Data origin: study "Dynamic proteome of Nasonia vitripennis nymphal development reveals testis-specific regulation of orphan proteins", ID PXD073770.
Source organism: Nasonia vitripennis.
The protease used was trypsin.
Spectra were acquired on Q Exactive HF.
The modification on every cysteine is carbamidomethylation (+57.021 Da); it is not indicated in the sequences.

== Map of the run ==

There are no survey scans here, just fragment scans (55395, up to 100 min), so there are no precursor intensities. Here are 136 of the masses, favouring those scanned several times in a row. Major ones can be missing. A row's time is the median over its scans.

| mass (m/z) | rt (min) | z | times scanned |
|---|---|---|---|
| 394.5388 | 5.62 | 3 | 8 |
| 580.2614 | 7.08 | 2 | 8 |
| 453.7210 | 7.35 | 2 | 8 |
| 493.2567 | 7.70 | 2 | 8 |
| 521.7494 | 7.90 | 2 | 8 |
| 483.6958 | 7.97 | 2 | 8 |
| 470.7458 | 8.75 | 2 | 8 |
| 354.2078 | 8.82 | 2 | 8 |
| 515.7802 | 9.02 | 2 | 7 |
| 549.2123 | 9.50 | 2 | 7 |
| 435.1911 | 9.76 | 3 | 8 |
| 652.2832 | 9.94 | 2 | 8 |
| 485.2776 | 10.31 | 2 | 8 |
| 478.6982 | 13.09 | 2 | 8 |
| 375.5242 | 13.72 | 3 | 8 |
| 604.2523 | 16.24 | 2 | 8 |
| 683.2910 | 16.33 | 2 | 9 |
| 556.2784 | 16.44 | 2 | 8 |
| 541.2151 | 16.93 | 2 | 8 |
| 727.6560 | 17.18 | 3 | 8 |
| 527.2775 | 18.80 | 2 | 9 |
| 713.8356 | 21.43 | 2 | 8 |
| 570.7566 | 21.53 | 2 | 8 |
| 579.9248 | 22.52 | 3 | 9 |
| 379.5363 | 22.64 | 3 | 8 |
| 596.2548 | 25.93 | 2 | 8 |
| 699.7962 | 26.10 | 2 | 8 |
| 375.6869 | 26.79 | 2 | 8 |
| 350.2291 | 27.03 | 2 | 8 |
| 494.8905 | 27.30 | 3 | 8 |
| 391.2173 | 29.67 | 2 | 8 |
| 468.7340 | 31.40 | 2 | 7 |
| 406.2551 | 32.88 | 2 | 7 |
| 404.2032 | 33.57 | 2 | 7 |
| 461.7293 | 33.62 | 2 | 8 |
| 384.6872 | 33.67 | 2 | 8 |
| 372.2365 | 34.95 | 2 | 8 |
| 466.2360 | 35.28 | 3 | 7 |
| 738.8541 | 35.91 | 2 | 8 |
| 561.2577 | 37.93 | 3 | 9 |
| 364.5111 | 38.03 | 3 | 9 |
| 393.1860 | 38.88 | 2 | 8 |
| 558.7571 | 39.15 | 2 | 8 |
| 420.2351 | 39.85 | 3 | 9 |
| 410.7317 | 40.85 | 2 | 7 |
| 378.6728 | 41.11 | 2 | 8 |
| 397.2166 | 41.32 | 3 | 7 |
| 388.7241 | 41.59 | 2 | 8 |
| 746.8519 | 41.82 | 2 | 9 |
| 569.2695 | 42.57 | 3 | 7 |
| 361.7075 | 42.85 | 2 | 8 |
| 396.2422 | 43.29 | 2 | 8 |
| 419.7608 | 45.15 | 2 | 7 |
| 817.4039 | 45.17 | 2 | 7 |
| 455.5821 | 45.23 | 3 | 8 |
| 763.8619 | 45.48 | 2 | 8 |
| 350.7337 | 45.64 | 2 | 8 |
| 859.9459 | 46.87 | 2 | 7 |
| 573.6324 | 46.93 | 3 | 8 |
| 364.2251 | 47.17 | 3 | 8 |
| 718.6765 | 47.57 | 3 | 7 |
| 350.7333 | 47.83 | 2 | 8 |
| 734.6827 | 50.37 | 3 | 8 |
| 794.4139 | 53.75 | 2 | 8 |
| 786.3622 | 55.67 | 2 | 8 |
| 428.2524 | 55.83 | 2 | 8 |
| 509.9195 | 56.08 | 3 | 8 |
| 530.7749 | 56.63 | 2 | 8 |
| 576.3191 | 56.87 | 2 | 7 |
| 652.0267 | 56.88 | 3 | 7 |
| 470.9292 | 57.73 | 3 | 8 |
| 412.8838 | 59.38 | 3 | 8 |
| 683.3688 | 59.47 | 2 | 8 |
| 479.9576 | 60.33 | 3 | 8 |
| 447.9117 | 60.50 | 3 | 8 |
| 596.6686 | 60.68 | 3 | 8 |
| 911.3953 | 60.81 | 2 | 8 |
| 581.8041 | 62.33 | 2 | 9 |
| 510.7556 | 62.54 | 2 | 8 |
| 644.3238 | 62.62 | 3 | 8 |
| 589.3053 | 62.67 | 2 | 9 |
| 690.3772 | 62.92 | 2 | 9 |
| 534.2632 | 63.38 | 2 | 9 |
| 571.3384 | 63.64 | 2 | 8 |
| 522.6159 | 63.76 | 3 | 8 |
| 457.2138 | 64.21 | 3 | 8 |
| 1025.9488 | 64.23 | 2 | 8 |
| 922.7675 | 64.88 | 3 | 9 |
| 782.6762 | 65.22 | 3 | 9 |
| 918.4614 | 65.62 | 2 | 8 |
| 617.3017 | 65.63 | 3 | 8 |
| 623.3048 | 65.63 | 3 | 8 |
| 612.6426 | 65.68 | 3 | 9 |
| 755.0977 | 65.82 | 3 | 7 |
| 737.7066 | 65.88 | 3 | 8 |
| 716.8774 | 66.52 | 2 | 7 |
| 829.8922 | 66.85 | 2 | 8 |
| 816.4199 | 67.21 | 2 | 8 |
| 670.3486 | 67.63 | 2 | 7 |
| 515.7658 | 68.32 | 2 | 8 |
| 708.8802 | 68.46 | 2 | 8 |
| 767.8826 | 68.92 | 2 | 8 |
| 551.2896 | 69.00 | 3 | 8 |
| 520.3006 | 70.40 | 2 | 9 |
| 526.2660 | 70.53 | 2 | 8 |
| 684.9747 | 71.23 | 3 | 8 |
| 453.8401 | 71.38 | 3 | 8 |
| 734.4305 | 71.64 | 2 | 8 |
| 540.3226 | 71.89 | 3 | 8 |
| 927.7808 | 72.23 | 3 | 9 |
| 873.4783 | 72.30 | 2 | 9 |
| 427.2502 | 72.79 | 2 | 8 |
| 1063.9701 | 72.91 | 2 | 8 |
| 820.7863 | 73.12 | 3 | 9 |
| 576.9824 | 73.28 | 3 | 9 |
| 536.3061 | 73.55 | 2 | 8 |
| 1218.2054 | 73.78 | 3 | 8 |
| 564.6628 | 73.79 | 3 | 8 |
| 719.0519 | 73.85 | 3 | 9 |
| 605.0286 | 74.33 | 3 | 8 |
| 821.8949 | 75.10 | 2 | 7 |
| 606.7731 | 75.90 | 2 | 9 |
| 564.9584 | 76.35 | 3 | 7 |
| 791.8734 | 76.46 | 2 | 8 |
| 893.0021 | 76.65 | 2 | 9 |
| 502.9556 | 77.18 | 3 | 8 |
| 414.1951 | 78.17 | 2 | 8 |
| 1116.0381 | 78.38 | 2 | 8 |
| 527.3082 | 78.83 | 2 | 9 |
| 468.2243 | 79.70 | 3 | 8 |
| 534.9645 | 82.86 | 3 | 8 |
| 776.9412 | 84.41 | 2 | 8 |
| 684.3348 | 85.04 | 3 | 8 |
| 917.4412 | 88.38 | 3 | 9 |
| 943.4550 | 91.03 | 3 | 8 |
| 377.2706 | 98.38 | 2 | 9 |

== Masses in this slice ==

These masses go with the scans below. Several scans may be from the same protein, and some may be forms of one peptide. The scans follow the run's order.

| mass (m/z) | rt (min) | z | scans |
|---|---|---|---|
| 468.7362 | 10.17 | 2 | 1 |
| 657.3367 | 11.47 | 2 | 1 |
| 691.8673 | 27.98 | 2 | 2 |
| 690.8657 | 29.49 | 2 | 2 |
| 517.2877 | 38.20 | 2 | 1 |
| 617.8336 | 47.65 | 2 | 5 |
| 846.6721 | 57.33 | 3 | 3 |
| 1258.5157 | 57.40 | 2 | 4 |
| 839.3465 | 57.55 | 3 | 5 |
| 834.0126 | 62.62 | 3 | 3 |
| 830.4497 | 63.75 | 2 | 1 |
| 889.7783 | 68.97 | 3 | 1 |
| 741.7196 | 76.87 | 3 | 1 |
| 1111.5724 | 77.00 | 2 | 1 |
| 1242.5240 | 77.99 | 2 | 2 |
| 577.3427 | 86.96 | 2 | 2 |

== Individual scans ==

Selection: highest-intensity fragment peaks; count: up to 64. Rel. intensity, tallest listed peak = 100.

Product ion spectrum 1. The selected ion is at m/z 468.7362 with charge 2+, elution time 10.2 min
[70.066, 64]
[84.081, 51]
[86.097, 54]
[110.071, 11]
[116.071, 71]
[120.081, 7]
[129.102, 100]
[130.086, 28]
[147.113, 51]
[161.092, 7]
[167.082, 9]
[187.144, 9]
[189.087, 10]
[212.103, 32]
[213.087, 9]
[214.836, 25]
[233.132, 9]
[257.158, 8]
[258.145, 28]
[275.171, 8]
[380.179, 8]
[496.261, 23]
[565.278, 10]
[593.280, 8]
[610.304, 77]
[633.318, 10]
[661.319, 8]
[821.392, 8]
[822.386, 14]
Top candidate: RGPNANPNP
Certainty: 0.90
Also possible: -
Source protein: 40S ribosomal protein S30 (100115833, A0A7M7HCB4)
Labelled peaks:
- 70.066: imm(P)
- 116.071: y1
- 212.103: y2-H2O
- 213.087: y2-NH3
- 496.261: b5
- 593.280: b6-NH3
- 610.304: b6
- 821.392: b8

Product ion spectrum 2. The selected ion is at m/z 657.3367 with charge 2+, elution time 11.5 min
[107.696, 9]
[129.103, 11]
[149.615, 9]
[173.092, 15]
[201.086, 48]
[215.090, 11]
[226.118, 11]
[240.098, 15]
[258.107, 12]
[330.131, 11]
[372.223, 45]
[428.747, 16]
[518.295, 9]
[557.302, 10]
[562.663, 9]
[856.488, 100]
Top candidate: AEEQPQIENKK
Certainty: 0.90
Also possible: -
Source protein: SHSP domain-containing protein (A0A7M7G5L9)
Labelled peaks:
- 129.103: y1-H2O
- 173.092: a2
- 201.086: b2
- 226.118: internal-QP
- 240.098: internal-EQ-H2O
- 258.107: internal-EQ
- 330.131: b3
- 372.223: y3-NH3
- 428.747: y7++
- 518.295: y4
- 557.302: y9++
- 856.488: y7

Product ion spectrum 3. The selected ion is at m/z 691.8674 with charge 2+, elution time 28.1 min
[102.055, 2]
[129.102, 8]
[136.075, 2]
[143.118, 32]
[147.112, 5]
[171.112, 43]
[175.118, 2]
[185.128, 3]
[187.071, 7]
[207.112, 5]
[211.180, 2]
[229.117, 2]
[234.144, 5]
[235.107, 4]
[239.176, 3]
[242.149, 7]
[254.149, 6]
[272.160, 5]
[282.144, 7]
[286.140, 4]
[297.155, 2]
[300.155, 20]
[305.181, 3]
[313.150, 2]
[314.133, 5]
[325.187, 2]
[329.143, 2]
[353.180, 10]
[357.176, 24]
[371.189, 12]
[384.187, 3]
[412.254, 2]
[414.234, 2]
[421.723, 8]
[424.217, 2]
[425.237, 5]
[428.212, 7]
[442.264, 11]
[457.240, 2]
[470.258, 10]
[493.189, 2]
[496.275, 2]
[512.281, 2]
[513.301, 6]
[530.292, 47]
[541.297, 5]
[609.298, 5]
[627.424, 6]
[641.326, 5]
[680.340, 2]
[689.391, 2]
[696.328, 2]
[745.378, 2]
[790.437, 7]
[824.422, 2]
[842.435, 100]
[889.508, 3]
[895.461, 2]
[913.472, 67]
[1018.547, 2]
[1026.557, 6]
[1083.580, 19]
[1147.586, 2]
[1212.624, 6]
Top candidate: AVEGIAPSQPQASK
Certainty: 0.99
Also possible: -
Source protein: Eukaryotic translation initiation factor 2A (A0A7M6UUZ8)
Labelled peaks:
- 102.055: imm(E)
- 129.102: y1-H2O
- 143.118: a2
- 147.112: y1
- 171.112: b2
- 185.128: internal-IA
- 187.071: internal-EG
- 229.117: internal-VE
- 234.144: y2
- 242.149: internal-GIA
- 272.160: a3
- 282.144: b3-H2O
- 286.140: internal-VEG
- 297.155: internal-PQA
- 300.155: b3
- 305.181: y3
- 313.150: internal-PSQ
- 357.176: b4
- 371.189: internal-EGIA
- 384.187: internal-APSQ
- 421.723: y8++
- 442.264: a5
- 457.240: y9++
- 470.258: b5
- 512.281: y5-H2O
- 513.301: a6
- 530.292: y5
- 541.297: b6
- 609.298: internal-PSQPQA
- 641.326: y6-NH3
- 745.378: y7
- 824.422: y8-H2O
- 842.435: y8
- 895.461: y9-H2O
- 913.472: y9
- 1026.557: y10
- 1083.580: y11
- 1212.624: y12

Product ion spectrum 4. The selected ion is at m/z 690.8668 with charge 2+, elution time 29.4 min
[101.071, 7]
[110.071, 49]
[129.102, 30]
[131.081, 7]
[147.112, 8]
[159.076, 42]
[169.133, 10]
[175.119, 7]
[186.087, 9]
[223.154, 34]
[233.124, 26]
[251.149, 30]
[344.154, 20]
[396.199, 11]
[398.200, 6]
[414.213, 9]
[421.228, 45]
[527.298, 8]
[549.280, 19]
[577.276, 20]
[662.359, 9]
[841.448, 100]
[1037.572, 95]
Top candidate: SAGQPVPPTAVSGGR
Certainty: 0.90
Also possible: -
Source protein: Uncharacterized protein (100120718, A0A7M7QXE5)
Labelled peaks:
- 101.071: imm(Q)
- 131.081: a2
- 159.076: b2
- 175.119: y1
- 186.087: internal-GQ
- 344.154: b4
- 421.228: y9++
- 841.448: y9
- 1037.572: y11

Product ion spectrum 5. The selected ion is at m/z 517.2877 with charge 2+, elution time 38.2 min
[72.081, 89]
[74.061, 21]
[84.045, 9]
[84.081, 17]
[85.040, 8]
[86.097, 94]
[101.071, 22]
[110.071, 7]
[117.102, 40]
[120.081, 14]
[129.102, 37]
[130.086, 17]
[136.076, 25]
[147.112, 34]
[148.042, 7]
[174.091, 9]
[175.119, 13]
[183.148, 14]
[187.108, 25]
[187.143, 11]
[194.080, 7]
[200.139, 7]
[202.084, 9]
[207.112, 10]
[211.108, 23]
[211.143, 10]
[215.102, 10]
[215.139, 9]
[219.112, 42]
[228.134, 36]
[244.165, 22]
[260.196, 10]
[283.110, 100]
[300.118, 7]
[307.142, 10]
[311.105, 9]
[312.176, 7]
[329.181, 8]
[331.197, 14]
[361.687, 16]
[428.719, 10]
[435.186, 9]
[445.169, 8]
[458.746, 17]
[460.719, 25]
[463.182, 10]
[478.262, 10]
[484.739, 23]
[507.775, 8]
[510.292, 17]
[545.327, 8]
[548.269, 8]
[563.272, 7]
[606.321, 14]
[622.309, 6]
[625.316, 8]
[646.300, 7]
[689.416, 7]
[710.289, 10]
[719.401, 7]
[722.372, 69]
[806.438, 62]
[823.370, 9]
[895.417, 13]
Top candidate: VQSIQFSPK
Certainty: 0.99
Also possible: -
Source protein: Eukaryotic translation initiation factor 2A (A0A7M6UUZ8)
Labelled peaks:
- 72.081: imm(V)
- 84.045: imm(Q-NH3)
- 84.081: imm(K-NH3)
- 86.097: imm(L/I)
- 101.071: imm(Q)
- 120.081: imm(F)
- 129.102: y1-H2O
- 130.086: y1-NH3
- 147.112: y1
- 200.139: a2
- 211.108: b2-NH3
- 228.134: b2
- 244.165: y2
- 329.181: internal-QSI
- 331.197: y3
- 458.746: y8-H2O++
- 478.262: y4
- 606.321: y5
- 719.401: y6
- 806.438: y7

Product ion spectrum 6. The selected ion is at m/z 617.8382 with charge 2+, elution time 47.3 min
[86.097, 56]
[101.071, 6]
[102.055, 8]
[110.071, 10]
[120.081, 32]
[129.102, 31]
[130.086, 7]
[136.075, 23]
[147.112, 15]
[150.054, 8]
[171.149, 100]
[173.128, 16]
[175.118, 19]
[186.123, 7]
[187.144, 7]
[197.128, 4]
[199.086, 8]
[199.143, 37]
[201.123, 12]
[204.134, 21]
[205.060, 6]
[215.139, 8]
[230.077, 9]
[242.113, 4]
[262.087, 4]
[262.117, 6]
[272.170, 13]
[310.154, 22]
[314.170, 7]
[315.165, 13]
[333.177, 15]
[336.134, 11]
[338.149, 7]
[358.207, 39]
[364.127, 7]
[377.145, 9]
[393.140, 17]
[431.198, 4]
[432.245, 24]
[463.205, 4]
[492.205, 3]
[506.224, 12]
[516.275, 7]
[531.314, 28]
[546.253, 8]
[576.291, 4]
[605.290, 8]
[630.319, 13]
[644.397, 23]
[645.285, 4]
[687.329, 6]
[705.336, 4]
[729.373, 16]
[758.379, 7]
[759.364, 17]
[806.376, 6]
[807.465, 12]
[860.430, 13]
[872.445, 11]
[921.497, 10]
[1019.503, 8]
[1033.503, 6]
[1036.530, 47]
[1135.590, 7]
Top candidate: VVDNYIVVEGK
Certainty: 0.99
Also possible: -
Source protein: SHSP domain-containing protein (A0A7M7G5L9)
Labelled peaks:
- 86.097: imm(L/I)
- 102.055: imm(E)
- 129.102: y1-H2O
- 130.086: y1-NH3
- 136.075: imm(Y)
- 147.112: y1
- 171.149: a2
- 186.123: y2-H2O
- 199.143: b2
- 204.134: y2
- 230.077: internal-DN
- 314.170: b3
- 315.165: y3-H2O
- 333.177: y3
- 393.140: internal-DNY
- 432.245: y4
- 492.205: internal-VDNY
- 506.224: internal-DNYI
- 531.314: y5
- 644.397: y6
- 687.329: b6-NH3
- 807.465: y7
- 921.497: y8
- 1019.503: y9-NH3
- 1036.530: y9
- 1135.590: y10

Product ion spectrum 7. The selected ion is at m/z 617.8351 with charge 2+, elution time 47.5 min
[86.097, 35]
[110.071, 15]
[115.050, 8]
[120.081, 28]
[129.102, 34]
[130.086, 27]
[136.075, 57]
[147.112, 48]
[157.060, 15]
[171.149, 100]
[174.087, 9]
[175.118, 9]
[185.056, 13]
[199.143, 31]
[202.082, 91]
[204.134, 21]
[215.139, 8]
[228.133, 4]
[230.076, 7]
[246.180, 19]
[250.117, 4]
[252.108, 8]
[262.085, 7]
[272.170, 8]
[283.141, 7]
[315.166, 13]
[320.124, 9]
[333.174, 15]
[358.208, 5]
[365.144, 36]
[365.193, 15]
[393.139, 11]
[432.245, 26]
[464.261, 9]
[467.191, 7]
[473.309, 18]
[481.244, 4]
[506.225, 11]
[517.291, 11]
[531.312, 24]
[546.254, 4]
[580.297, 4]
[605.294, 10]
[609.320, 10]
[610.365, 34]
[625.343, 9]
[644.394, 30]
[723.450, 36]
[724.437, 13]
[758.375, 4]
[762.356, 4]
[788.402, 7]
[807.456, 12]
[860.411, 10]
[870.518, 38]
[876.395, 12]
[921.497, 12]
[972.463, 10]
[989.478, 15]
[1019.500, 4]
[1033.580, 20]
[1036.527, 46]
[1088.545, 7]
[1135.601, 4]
Same precursor as scan 6 and at about the same time. Recurring here: that scan's y3, y4, y5, y6, y7, y8, y9 and y10.
Top candidate: VVDNYIVVEGK
Certainty: 0.99
Also possible: -
Source protein: SHSP domain-containing protein (A0A7M7G5L9)
Labelled peaks:
- 86.097: imm(L/I)
- 129.102: y1-H2O
- 130.086: y1-NH3
- 136.075: imm(Y)
- 147.112: y1
- 171.149: a2
- 199.143: b2
- 204.134: y2
- 230.076: internal-DN
- 315.166: y3-H2O
- 333.174: y3
- 393.139: internal-DNY
- 432.245: y4
- 506.225: internal-DNYI
- 531.312: y5
- 609.320: p-NH3++
- 644.394: y6
- 807.456: y7
- 921.497: y8
- 1019.500: y9-NH3
- 1036.527: y9
- 1088.545: b10
- 1135.601: y10
Further peaks fit a co-eluting peptide: SNYFLHNIVK/2 at m/z 617.83, with b2 202.082, y2 246.180, b3 365.144, y4 473.309, y5 610.365, y6 723.450, b6 762.356, y7 870.518, b7 876.395, b8 989.478, y8 1033.580

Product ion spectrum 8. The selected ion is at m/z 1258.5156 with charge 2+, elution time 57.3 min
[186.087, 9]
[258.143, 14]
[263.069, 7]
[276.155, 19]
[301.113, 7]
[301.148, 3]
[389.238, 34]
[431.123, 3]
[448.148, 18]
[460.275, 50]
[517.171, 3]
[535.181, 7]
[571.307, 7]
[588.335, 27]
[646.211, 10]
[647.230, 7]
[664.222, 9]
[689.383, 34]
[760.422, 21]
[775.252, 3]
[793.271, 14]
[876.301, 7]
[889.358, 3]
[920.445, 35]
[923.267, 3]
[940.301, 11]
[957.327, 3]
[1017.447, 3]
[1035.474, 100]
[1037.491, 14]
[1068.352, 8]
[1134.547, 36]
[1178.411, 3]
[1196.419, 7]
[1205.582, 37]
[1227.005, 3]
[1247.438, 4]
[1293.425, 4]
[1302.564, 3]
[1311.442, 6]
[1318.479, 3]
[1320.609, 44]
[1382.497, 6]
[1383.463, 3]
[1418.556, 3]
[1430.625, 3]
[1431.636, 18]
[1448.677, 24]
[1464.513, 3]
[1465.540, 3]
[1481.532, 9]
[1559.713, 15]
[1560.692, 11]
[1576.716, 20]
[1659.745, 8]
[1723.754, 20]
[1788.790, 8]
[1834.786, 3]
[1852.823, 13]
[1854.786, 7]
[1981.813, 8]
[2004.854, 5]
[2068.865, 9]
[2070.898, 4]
Top candidate: NADM(+15.99)SEEM(+15.99)QQDAVDCATQALEK
Certainty: 0.99
Also possible: -
Source protein: Dynein light chain (100116585, A0A7M7QRT4)
Labelled peaks:
- 186.087: b2
- 258.143: y2-H2O
- 263.069: internal-DM(+15.99)
- 276.155: y2
- 301.113: b3
- 301.148: internal-ATQ
- 389.238: y3
- 431.123: b4-NH3
- 448.148: b4
- 460.275: y4
- 517.171: b5-H2O
- 535.181: b5
- 571.307: y5-NH3
- 588.335: y5
- 646.211: b6-H2O
- 664.222: b6
- 689.383: y6
- 760.422: y7
- 775.252: b7-H2O
- 793.271: b7
- 876.301: b8-CH4SO
- 920.445: y8
- 923.267: b8-NH3
- 940.301: b8
- 1017.447: y9-H2O
- 1035.474: y9
- 1068.352: b9
- 1134.547: y10
- 1178.411: b10-H2O
- 1196.419: b10
- 1205.582: y11
- 1247.438: b11-CH4SO
- 1293.425: b11-H2O
- 1311.442: b11
- 1318.479: b12-CH4SO
- 1320.609: y12
- 1382.497: b12
- 1431.636: y13-NH3
- 1448.677: y13
- 1464.513: b13-NH3
- 1481.532: b13
- 1559.713: y14-NH3
- 1576.716: y14
- 1723.754: y15
- 1834.786: y16-H2O
- 1852.823: y16
- 1981.813: y17
- 2068.865: y18

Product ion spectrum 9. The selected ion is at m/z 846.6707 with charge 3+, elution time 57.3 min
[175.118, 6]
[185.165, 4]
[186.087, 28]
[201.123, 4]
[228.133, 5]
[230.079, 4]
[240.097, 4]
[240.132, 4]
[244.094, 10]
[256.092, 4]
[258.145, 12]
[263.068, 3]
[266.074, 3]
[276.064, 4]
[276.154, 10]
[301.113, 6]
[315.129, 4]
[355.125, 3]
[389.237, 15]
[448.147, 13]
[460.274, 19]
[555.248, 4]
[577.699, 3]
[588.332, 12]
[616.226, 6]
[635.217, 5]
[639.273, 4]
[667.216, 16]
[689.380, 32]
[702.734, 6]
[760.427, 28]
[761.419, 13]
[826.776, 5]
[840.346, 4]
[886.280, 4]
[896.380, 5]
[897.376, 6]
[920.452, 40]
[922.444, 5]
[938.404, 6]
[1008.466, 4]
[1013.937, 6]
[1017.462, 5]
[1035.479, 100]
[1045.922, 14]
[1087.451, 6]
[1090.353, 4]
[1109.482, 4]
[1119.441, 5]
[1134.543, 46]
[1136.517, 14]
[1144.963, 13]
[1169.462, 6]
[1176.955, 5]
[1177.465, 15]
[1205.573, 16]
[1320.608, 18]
Compared with scan 8, this peptide measures about 21.97 Da heavier. Shared peaks include scan 8's y5, y6, y7, y8, y9, y10, y11 and y12.
Top candidate: NADM(+15.99)SEEMQQDAVDCATQALEK, carrying a potassium ion in place of a proton (+37.956 Da) at an undetermined site
Certainty: 0.90
Also possible: -
Source protein: Dynein light chain (100116585, A0A7M7QRT4)
Labelled peaks:
- 186.087: b2
- 244.094: internal-QD
- 258.145: y2-H2O
- 263.068: internal-DM(+15.99)
- 276.064: internal-DC
- 276.154: y2
- 301.113: b3
- 315.129: internal-QDA
- 389.237: y3
- 448.147: b4
- 460.274: y4
- 588.332: y5
- 689.380: y6
- 760.427: y7
- 920.452: y8
- 1017.462: y9-H2O
- 1035.479: y9
- 1045.922: y18++
- 1119.441: y19++
- 1134.543: y10
- 1176.955: y20++
- 1205.573: y11
- 1320.608: y12

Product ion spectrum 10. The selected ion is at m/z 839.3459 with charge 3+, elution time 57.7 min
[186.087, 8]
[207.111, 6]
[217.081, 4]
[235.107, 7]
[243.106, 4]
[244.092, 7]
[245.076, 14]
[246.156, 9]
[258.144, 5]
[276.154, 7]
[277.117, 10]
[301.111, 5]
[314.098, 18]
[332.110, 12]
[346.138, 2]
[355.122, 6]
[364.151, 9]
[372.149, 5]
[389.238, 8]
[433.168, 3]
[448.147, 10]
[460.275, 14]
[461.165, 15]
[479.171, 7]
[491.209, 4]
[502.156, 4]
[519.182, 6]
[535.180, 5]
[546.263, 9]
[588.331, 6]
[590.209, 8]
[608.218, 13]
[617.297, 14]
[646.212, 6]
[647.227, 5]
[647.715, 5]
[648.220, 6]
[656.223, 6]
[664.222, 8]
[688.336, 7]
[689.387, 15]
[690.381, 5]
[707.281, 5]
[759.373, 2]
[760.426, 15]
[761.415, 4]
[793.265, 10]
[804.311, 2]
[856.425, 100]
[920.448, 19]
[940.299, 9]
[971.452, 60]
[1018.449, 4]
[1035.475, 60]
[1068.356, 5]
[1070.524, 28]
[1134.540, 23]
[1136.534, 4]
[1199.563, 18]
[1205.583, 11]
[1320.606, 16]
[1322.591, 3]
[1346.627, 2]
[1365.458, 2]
The same neutral mass as scan 8, in a different charge state and at about the same time. Shared peaks include that scan's y4, y5, y6, y8, y9, y10, y11 and y12.
Top candidate: NADM(+15.99)SEEM(+15.99)QQDAVDCATQALEK
Certainty: 0.99
Also possible: -
Source protein: Dynein light chain (100116585, A0A7M7QRT4)
Labelled peaks:
- 186.087: b2
- 258.144: y2-H2O
- 276.154: y2
- 301.111: b3
- 372.149: internal-QQD
- 389.238: y3
- 448.147: b4
- 460.275: y4
- 519.182: internal-M(+15.99)QQD
- 535.180: b5
- 588.331: y5
- 646.212: b6-H2O
- 664.222: b6
- 689.387: y6
- 793.265: b7
- 920.448: y8
- 940.299: b8
- 1018.449: y9-NH3
- 1035.475: y9
- 1068.356: b9
- 1134.540: y10
- 1205.583: y11
- 1320.606: y12
- 1365.458: b12-NH3

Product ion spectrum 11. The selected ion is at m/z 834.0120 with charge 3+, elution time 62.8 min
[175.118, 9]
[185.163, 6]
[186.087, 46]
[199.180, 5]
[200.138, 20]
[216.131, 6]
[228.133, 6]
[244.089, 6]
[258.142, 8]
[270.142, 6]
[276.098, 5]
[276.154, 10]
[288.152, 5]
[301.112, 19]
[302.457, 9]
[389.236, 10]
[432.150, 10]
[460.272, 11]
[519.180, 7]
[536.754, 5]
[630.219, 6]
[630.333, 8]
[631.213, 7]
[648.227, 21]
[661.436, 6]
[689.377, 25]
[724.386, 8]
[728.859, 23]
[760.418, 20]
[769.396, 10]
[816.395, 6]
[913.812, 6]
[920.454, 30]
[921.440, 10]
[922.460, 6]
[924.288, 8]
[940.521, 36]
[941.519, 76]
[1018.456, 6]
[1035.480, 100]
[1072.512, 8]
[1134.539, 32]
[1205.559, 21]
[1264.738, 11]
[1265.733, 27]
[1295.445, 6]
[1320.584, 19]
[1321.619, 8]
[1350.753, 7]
Relative to scan 10, the neutral mass is about 16.00 Da lighter. Recurring here: scan 10's y3, y4, y6, y8, y9, y10, y11 and y12. Shifted by that mass: that scan's b4 to 432.150, b5 to 519.180, b6 to 648.227, b8 to 924.288.
Top candidate: NADMSEEM(+15.99)QQDAVDCATQALEK
Certainty: 0.98
Also possible: -
Source protein: Dynein light chain (100116585, A0A7M7QRT4)
Labelled peaks:
- 186.087: b2
- 244.089: internal-QD
- 258.142: y2-H2O
- 276.098: internal-M(+15.99)Q
- 276.154: y2
- 301.112: b3
- 389.236: y3
- 432.150: b4
- 460.272: y4
- 519.180: b5
- 630.219: b6-H2O
- 631.213: b6-NH3
- 648.227: b6
- 689.377: y6
- 760.418: y7
- 920.454: y8
- 924.288: b8
- 1018.456: y9-NH3
- 1035.480: y9
- 1134.539: y10
- 1205.559: y11
- 1295.445: b11
- 1320.584: y12

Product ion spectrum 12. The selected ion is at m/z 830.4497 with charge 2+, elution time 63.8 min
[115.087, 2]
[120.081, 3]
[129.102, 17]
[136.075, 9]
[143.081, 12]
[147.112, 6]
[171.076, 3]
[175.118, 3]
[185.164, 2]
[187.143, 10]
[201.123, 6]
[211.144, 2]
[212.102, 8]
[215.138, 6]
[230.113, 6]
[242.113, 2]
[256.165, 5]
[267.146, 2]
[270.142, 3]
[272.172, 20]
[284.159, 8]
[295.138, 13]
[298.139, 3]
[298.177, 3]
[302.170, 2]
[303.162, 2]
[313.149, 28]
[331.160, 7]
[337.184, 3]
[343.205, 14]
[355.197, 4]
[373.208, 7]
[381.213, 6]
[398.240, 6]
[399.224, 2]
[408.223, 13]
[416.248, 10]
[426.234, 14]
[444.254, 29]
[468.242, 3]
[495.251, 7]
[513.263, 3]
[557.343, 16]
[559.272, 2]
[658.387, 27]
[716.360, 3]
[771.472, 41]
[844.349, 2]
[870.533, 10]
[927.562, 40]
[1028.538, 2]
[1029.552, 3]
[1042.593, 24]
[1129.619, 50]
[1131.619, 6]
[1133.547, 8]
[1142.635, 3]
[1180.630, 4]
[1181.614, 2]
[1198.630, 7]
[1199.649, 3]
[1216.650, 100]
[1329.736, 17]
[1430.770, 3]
Top candidate: AASTLSSDGVLTITAPR
Certainty: 0.99
Also possible: -
Source protein: SHSP domain-containing protein (A0A7M7G5L9)
Labelled peaks:
- 115.087: a2
- 143.081: b2
- 175.118: y1
- 187.143: internal-TL-CO
- 201.123: internal-LS
- 212.102: b3-H2O
- 215.138: internal-TL
- 230.113: b3
- 270.142: internal-TAP
- 272.172: y2
- 284.159: internal-STL-H2O
- 302.170: internal-STL
- 313.149: b4-H2O
- 331.160: b4
- 343.205: y3
- 373.208: internal-ASTL
- 426.234: b5-H2O
- 444.254: y4
- 513.263: b6-H2O
- 557.343: y5
- 658.387: y6
- 771.472: y7
- 870.533: y8
- 927.562: y9
- 1042.593: y10
- 1129.619: y11
- 1198.630: b13-H2O
- 1199.649: y12-NH3
- 1216.650: b13
- 1329.736: y13
- 1430.770: y14

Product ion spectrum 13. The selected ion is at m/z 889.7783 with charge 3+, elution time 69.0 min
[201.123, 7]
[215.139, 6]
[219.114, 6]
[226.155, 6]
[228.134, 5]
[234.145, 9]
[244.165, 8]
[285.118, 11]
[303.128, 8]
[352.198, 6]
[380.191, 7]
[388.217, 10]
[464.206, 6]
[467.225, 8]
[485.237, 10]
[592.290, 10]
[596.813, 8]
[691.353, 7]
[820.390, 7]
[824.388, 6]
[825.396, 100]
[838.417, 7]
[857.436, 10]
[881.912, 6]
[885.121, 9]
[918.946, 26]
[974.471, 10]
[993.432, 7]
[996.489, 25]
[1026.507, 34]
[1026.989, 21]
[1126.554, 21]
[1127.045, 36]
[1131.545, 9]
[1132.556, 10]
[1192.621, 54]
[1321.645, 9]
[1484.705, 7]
Top candidate: GSTGISISQGPPTYEPVSAFVKDDSK
Certainty: 0.99
Also possible: -
Source protein: Eukaryotic translation initiation factor 2A (A0A7M6UUZ8)
Labelled peaks:
- 201.123: internal-IS
- 219.114: internal-AF
- 234.145: y2
- 285.118: b4-H2O
- 303.128: b4
- 380.191: internal-QGPP
- 464.206: y4
- 485.237: b6-H2O
- 592.290: y5
- 596.813: y11++
- 691.353: y6
- 838.417: y7
- 881.912: y16-NH3++
- 918.946: y17++
- 974.471: y18-NH3++
- 996.489: y9
- 1026.507: y19++
- 1126.554: y21++
- 1192.621: y11
- 1321.645: y12
- 1484.705: y13

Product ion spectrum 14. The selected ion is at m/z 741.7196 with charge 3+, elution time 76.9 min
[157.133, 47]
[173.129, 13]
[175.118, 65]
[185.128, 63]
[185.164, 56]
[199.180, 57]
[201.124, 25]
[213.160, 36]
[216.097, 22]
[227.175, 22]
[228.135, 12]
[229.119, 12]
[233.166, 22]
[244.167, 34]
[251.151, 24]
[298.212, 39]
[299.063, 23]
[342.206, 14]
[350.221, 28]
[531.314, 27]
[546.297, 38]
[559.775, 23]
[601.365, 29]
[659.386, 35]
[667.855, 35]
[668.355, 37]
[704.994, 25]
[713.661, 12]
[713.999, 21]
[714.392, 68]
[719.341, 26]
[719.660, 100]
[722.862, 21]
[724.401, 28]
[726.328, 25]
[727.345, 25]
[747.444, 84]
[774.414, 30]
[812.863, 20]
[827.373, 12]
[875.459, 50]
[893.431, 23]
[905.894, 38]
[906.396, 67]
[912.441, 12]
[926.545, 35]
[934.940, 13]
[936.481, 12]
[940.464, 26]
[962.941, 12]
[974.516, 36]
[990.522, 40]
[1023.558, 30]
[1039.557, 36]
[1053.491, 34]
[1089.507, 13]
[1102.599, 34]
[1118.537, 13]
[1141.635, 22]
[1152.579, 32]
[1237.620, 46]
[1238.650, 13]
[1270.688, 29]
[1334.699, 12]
Top candidate: GSTGISISQGPPTYEPVSAFVK at M+1
Certainty: 0.55
Also possible: -
Source protein: Eukaryotic translation initiation factor 2A (A0A7M6UUZ8), if the peptide is right
Labelled peaks:
- 667.855: y12++
- 668.355: y12++ isotope
- 747.444: y7
- 1039.557: y9
- 1334.699: y12

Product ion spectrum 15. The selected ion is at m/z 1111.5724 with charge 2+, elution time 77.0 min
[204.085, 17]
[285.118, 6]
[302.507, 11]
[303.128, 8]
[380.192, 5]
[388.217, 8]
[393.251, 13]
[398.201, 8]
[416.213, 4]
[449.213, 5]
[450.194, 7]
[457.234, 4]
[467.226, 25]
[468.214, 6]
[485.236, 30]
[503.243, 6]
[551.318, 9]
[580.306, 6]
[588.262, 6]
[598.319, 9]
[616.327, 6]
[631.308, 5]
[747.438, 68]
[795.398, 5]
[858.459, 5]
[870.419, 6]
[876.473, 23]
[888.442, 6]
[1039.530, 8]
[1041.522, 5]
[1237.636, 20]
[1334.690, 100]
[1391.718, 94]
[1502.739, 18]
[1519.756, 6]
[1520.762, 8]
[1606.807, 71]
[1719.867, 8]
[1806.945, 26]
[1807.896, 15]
Compared with scan 13, the neutral mass is about 445.18 Da lighter. Shared peaks include that scan's b4. Shifted by that mass: that scan's y9 to 551.318 (y5 here), y11 to 747.438 (y7 here), y12 to 876.473 (y8 here), y13 to 1039.530 (y9 here).
Top candidate: GSTGISISQGPPTYEPVSAFVK
Certainty: 0.99
Also possible: -
Source protein: Eukaryotic translation initiation factor 2A (A0A7M6UUZ8)
Labelled peaks:
- 285.118: b4-H2O
- 303.128: b4
- 380.192: internal-QGPP
- 388.217: a5
- 393.251: y3
- 398.201: b5-H2O
- 416.213: b5
- 485.236: b6-H2O
- 503.243: b6
- 551.318: y5
- 588.262: internal-PPTYE
- 598.319: b7-H2O
- 616.327: b7
- 747.438: y7
- 795.398: y15-NH3++
- 858.459: y8-H2O
- 870.419: b10-H2O
- 876.473: y8
- 888.442: b10
- 1039.530: y9
- 1237.636: y11
- 1334.690: y12
- 1391.718: y13
- 1502.739: y14-NH3
- 1519.756: y14
- 1520.762: y14 isotope
- 1606.807: y15
- 1719.867: y16
- 1806.945: y17

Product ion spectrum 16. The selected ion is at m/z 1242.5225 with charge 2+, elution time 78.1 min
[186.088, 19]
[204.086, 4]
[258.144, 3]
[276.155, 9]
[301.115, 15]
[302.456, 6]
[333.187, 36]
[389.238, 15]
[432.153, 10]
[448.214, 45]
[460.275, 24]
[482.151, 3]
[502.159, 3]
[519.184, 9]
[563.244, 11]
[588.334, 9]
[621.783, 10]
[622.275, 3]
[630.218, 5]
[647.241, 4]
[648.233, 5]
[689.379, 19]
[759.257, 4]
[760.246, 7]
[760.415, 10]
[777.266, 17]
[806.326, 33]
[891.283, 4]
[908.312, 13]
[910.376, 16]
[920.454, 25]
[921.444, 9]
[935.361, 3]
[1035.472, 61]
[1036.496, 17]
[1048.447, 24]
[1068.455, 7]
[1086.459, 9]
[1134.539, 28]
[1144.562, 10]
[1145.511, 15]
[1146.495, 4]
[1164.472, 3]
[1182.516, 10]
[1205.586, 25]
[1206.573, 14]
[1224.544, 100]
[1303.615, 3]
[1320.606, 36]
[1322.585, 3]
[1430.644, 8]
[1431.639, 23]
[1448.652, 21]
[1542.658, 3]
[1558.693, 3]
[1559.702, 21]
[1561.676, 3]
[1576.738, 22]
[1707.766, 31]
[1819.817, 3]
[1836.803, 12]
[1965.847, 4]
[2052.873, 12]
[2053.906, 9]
Relative to scan 11, the neutral mass is about 15.98 Da lighter. Shared peaks include scan 11's y3, y4, y6, y7, y8, y9, y10 and y12. Shifted by that mass: that scan's b8 to 908.312.
Top candidate: NADMSEEMQQDAVDCATQALEK
Certainty: 0.99
Also possible: -
Source protein: Dynein light chain (100116585, A0A7M7QRT4)
Labelled peaks:
- 186.088: b2
- 258.144: y2-H2O
- 276.155: y2
- 301.115: b3
- 389.238: y3
- 432.153: b4
- 460.275: y4
- 502.159: b5-NH3
- 519.184: b5
- 588.334: y5
- 630.218: b6-H2O
- 648.233: b6
- 689.379: y6
- 759.257: b7-H2O
- 760.246: b7-NH3
- 760.415: y7
- 777.266: b7
- 891.283: b8-NH3
- 908.312: b8
- 920.454: y8
- 1035.472: y9
- 1134.539: y10
- 1205.586: y11
- 1320.606: y12
- 1430.644: y13-H2O
- 1431.639: y13-NH3
- 1448.652: y13
- 1558.693: y14-H2O
- 1559.702: y14-NH3
- 1576.738: y14
- 1707.766: y15
- 1836.803: y16
- 1965.847: y17
- 2052.873: y18

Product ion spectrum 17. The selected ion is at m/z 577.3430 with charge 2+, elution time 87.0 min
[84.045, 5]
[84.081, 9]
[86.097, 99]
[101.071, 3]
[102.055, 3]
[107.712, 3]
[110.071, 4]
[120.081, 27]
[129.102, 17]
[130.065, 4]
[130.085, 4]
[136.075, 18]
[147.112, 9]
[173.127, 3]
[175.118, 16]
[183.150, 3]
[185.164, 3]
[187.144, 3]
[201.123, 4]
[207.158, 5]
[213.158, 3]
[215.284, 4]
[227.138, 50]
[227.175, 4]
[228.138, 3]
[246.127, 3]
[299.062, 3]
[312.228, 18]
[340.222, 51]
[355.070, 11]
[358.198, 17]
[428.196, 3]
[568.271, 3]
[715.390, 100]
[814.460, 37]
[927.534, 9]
Top candidate: (+42.01)-ALIVPCVAIR
Certainty: 0.90
Also possible: -
Source protein: Eukaryotic translation initiation factor 2A (A0A7M6UUZ8)
Labelled peaks:
- 86.097: imm(L/I)
- 175.118: y1
- 185.164: internal-IV-CO
- 213.158: internal-IV
- 227.138: b2
- 227.175: internal-LI
- 312.228: a3
- 340.222: b3
- 358.198: y6++
- 428.196: internal-PCVA
- 715.390: y6
- 814.460: y7
- 927.534: y8

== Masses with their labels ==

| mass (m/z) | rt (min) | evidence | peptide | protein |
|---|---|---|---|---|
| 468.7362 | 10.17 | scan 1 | RGPNANPNP | 40S ribosomal protein S30 (A0A7M7HCB4) |
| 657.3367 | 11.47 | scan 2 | AEEQPQIENKK | SHSP domain-containing protein (A0A7M7G5L9) |
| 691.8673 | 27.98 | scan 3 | AVEGIAPSQPQASK | Eukaryotic translation initiation factor 2A (A0A7M6UUZ8) |
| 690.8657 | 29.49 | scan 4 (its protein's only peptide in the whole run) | SAGQPVPPTAVSGGR | Uncharacterized protein (A0A7M7QXE5) (rests on one peptide) |
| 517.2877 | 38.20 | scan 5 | VQSIQFSPK | Eukaryotic translation initiation factor 2A (A0A7M6UUZ8) |
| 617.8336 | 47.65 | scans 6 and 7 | VVDNYIVVEGK | SHSP domain-containing protein (A0A7M7G5L9) |
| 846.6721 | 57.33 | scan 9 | NADM(+15.99)SEEMQQDAVDCATQALEK plus a potassium ion in place of a proton (+37.956 Da), site not determined | Dynein light chain (A0A7M7QRT4) |
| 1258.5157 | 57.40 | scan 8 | NADM(+15.99)SEEM(+15.99)QQDAVDCATQALEK | Dynein light chain (A0A7M7QRT4) |
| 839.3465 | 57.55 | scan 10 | NADM(+15.99)SEEM(+15.99)QQDAVDCATQALEK | Dynein light chain (A0A7M7QRT4) |
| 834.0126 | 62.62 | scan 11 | NADMSEEM(+15.99)QQDAVDCATQALEK | Dynein light chain (A0A7M7QRT4) |
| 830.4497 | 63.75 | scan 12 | AASTLSSDGVLTITAPR | SHSP domain-containing protein (A0A7M7G5L9) |
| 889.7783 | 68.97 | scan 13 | GSTGISISQGPPTYEPVSAFVKDDSK | Eukaryotic translation initiation factor 2A (A0A7M6UUZ8) |
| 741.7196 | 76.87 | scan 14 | GSTGISISQGPPTYEPVSAFVK at M+1 (uncertain) | Eukaryotic translation initiation factor 2A (A0A7M6UUZ8), if the peptide is right |
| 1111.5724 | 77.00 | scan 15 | GSTGISISQGPPTYEPVSAFVK | Eukaryotic translation initiation factor 2A (A0A7M6UUZ8) |
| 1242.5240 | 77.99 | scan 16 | NADMSEEMQQDAVDCATQALEK | Dynein light chain (A0A7M7QRT4) |
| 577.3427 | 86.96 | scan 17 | (+42.01)-ALIVPCVAIR | Eukaryotic translation initiation factor 2A (A0A7M6UUZ8) |

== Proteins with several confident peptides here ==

- Scans 2, 6, 7 and 12: 3 peptides of SHSP domain-containing protein (A0A7M7G5L9). These scans cover residues 97-107, 137-153 and 180-190 of its 195 residues.
- Scans 3, 5, 13, 15 and 17: 5 peptides of Eukaryotic translation initiation factor 2A (A0A7M6UUZ8). These scans cover residues 2-37, 78-86 and 429-442 of its 584 residues. Scan 14 may belong here too.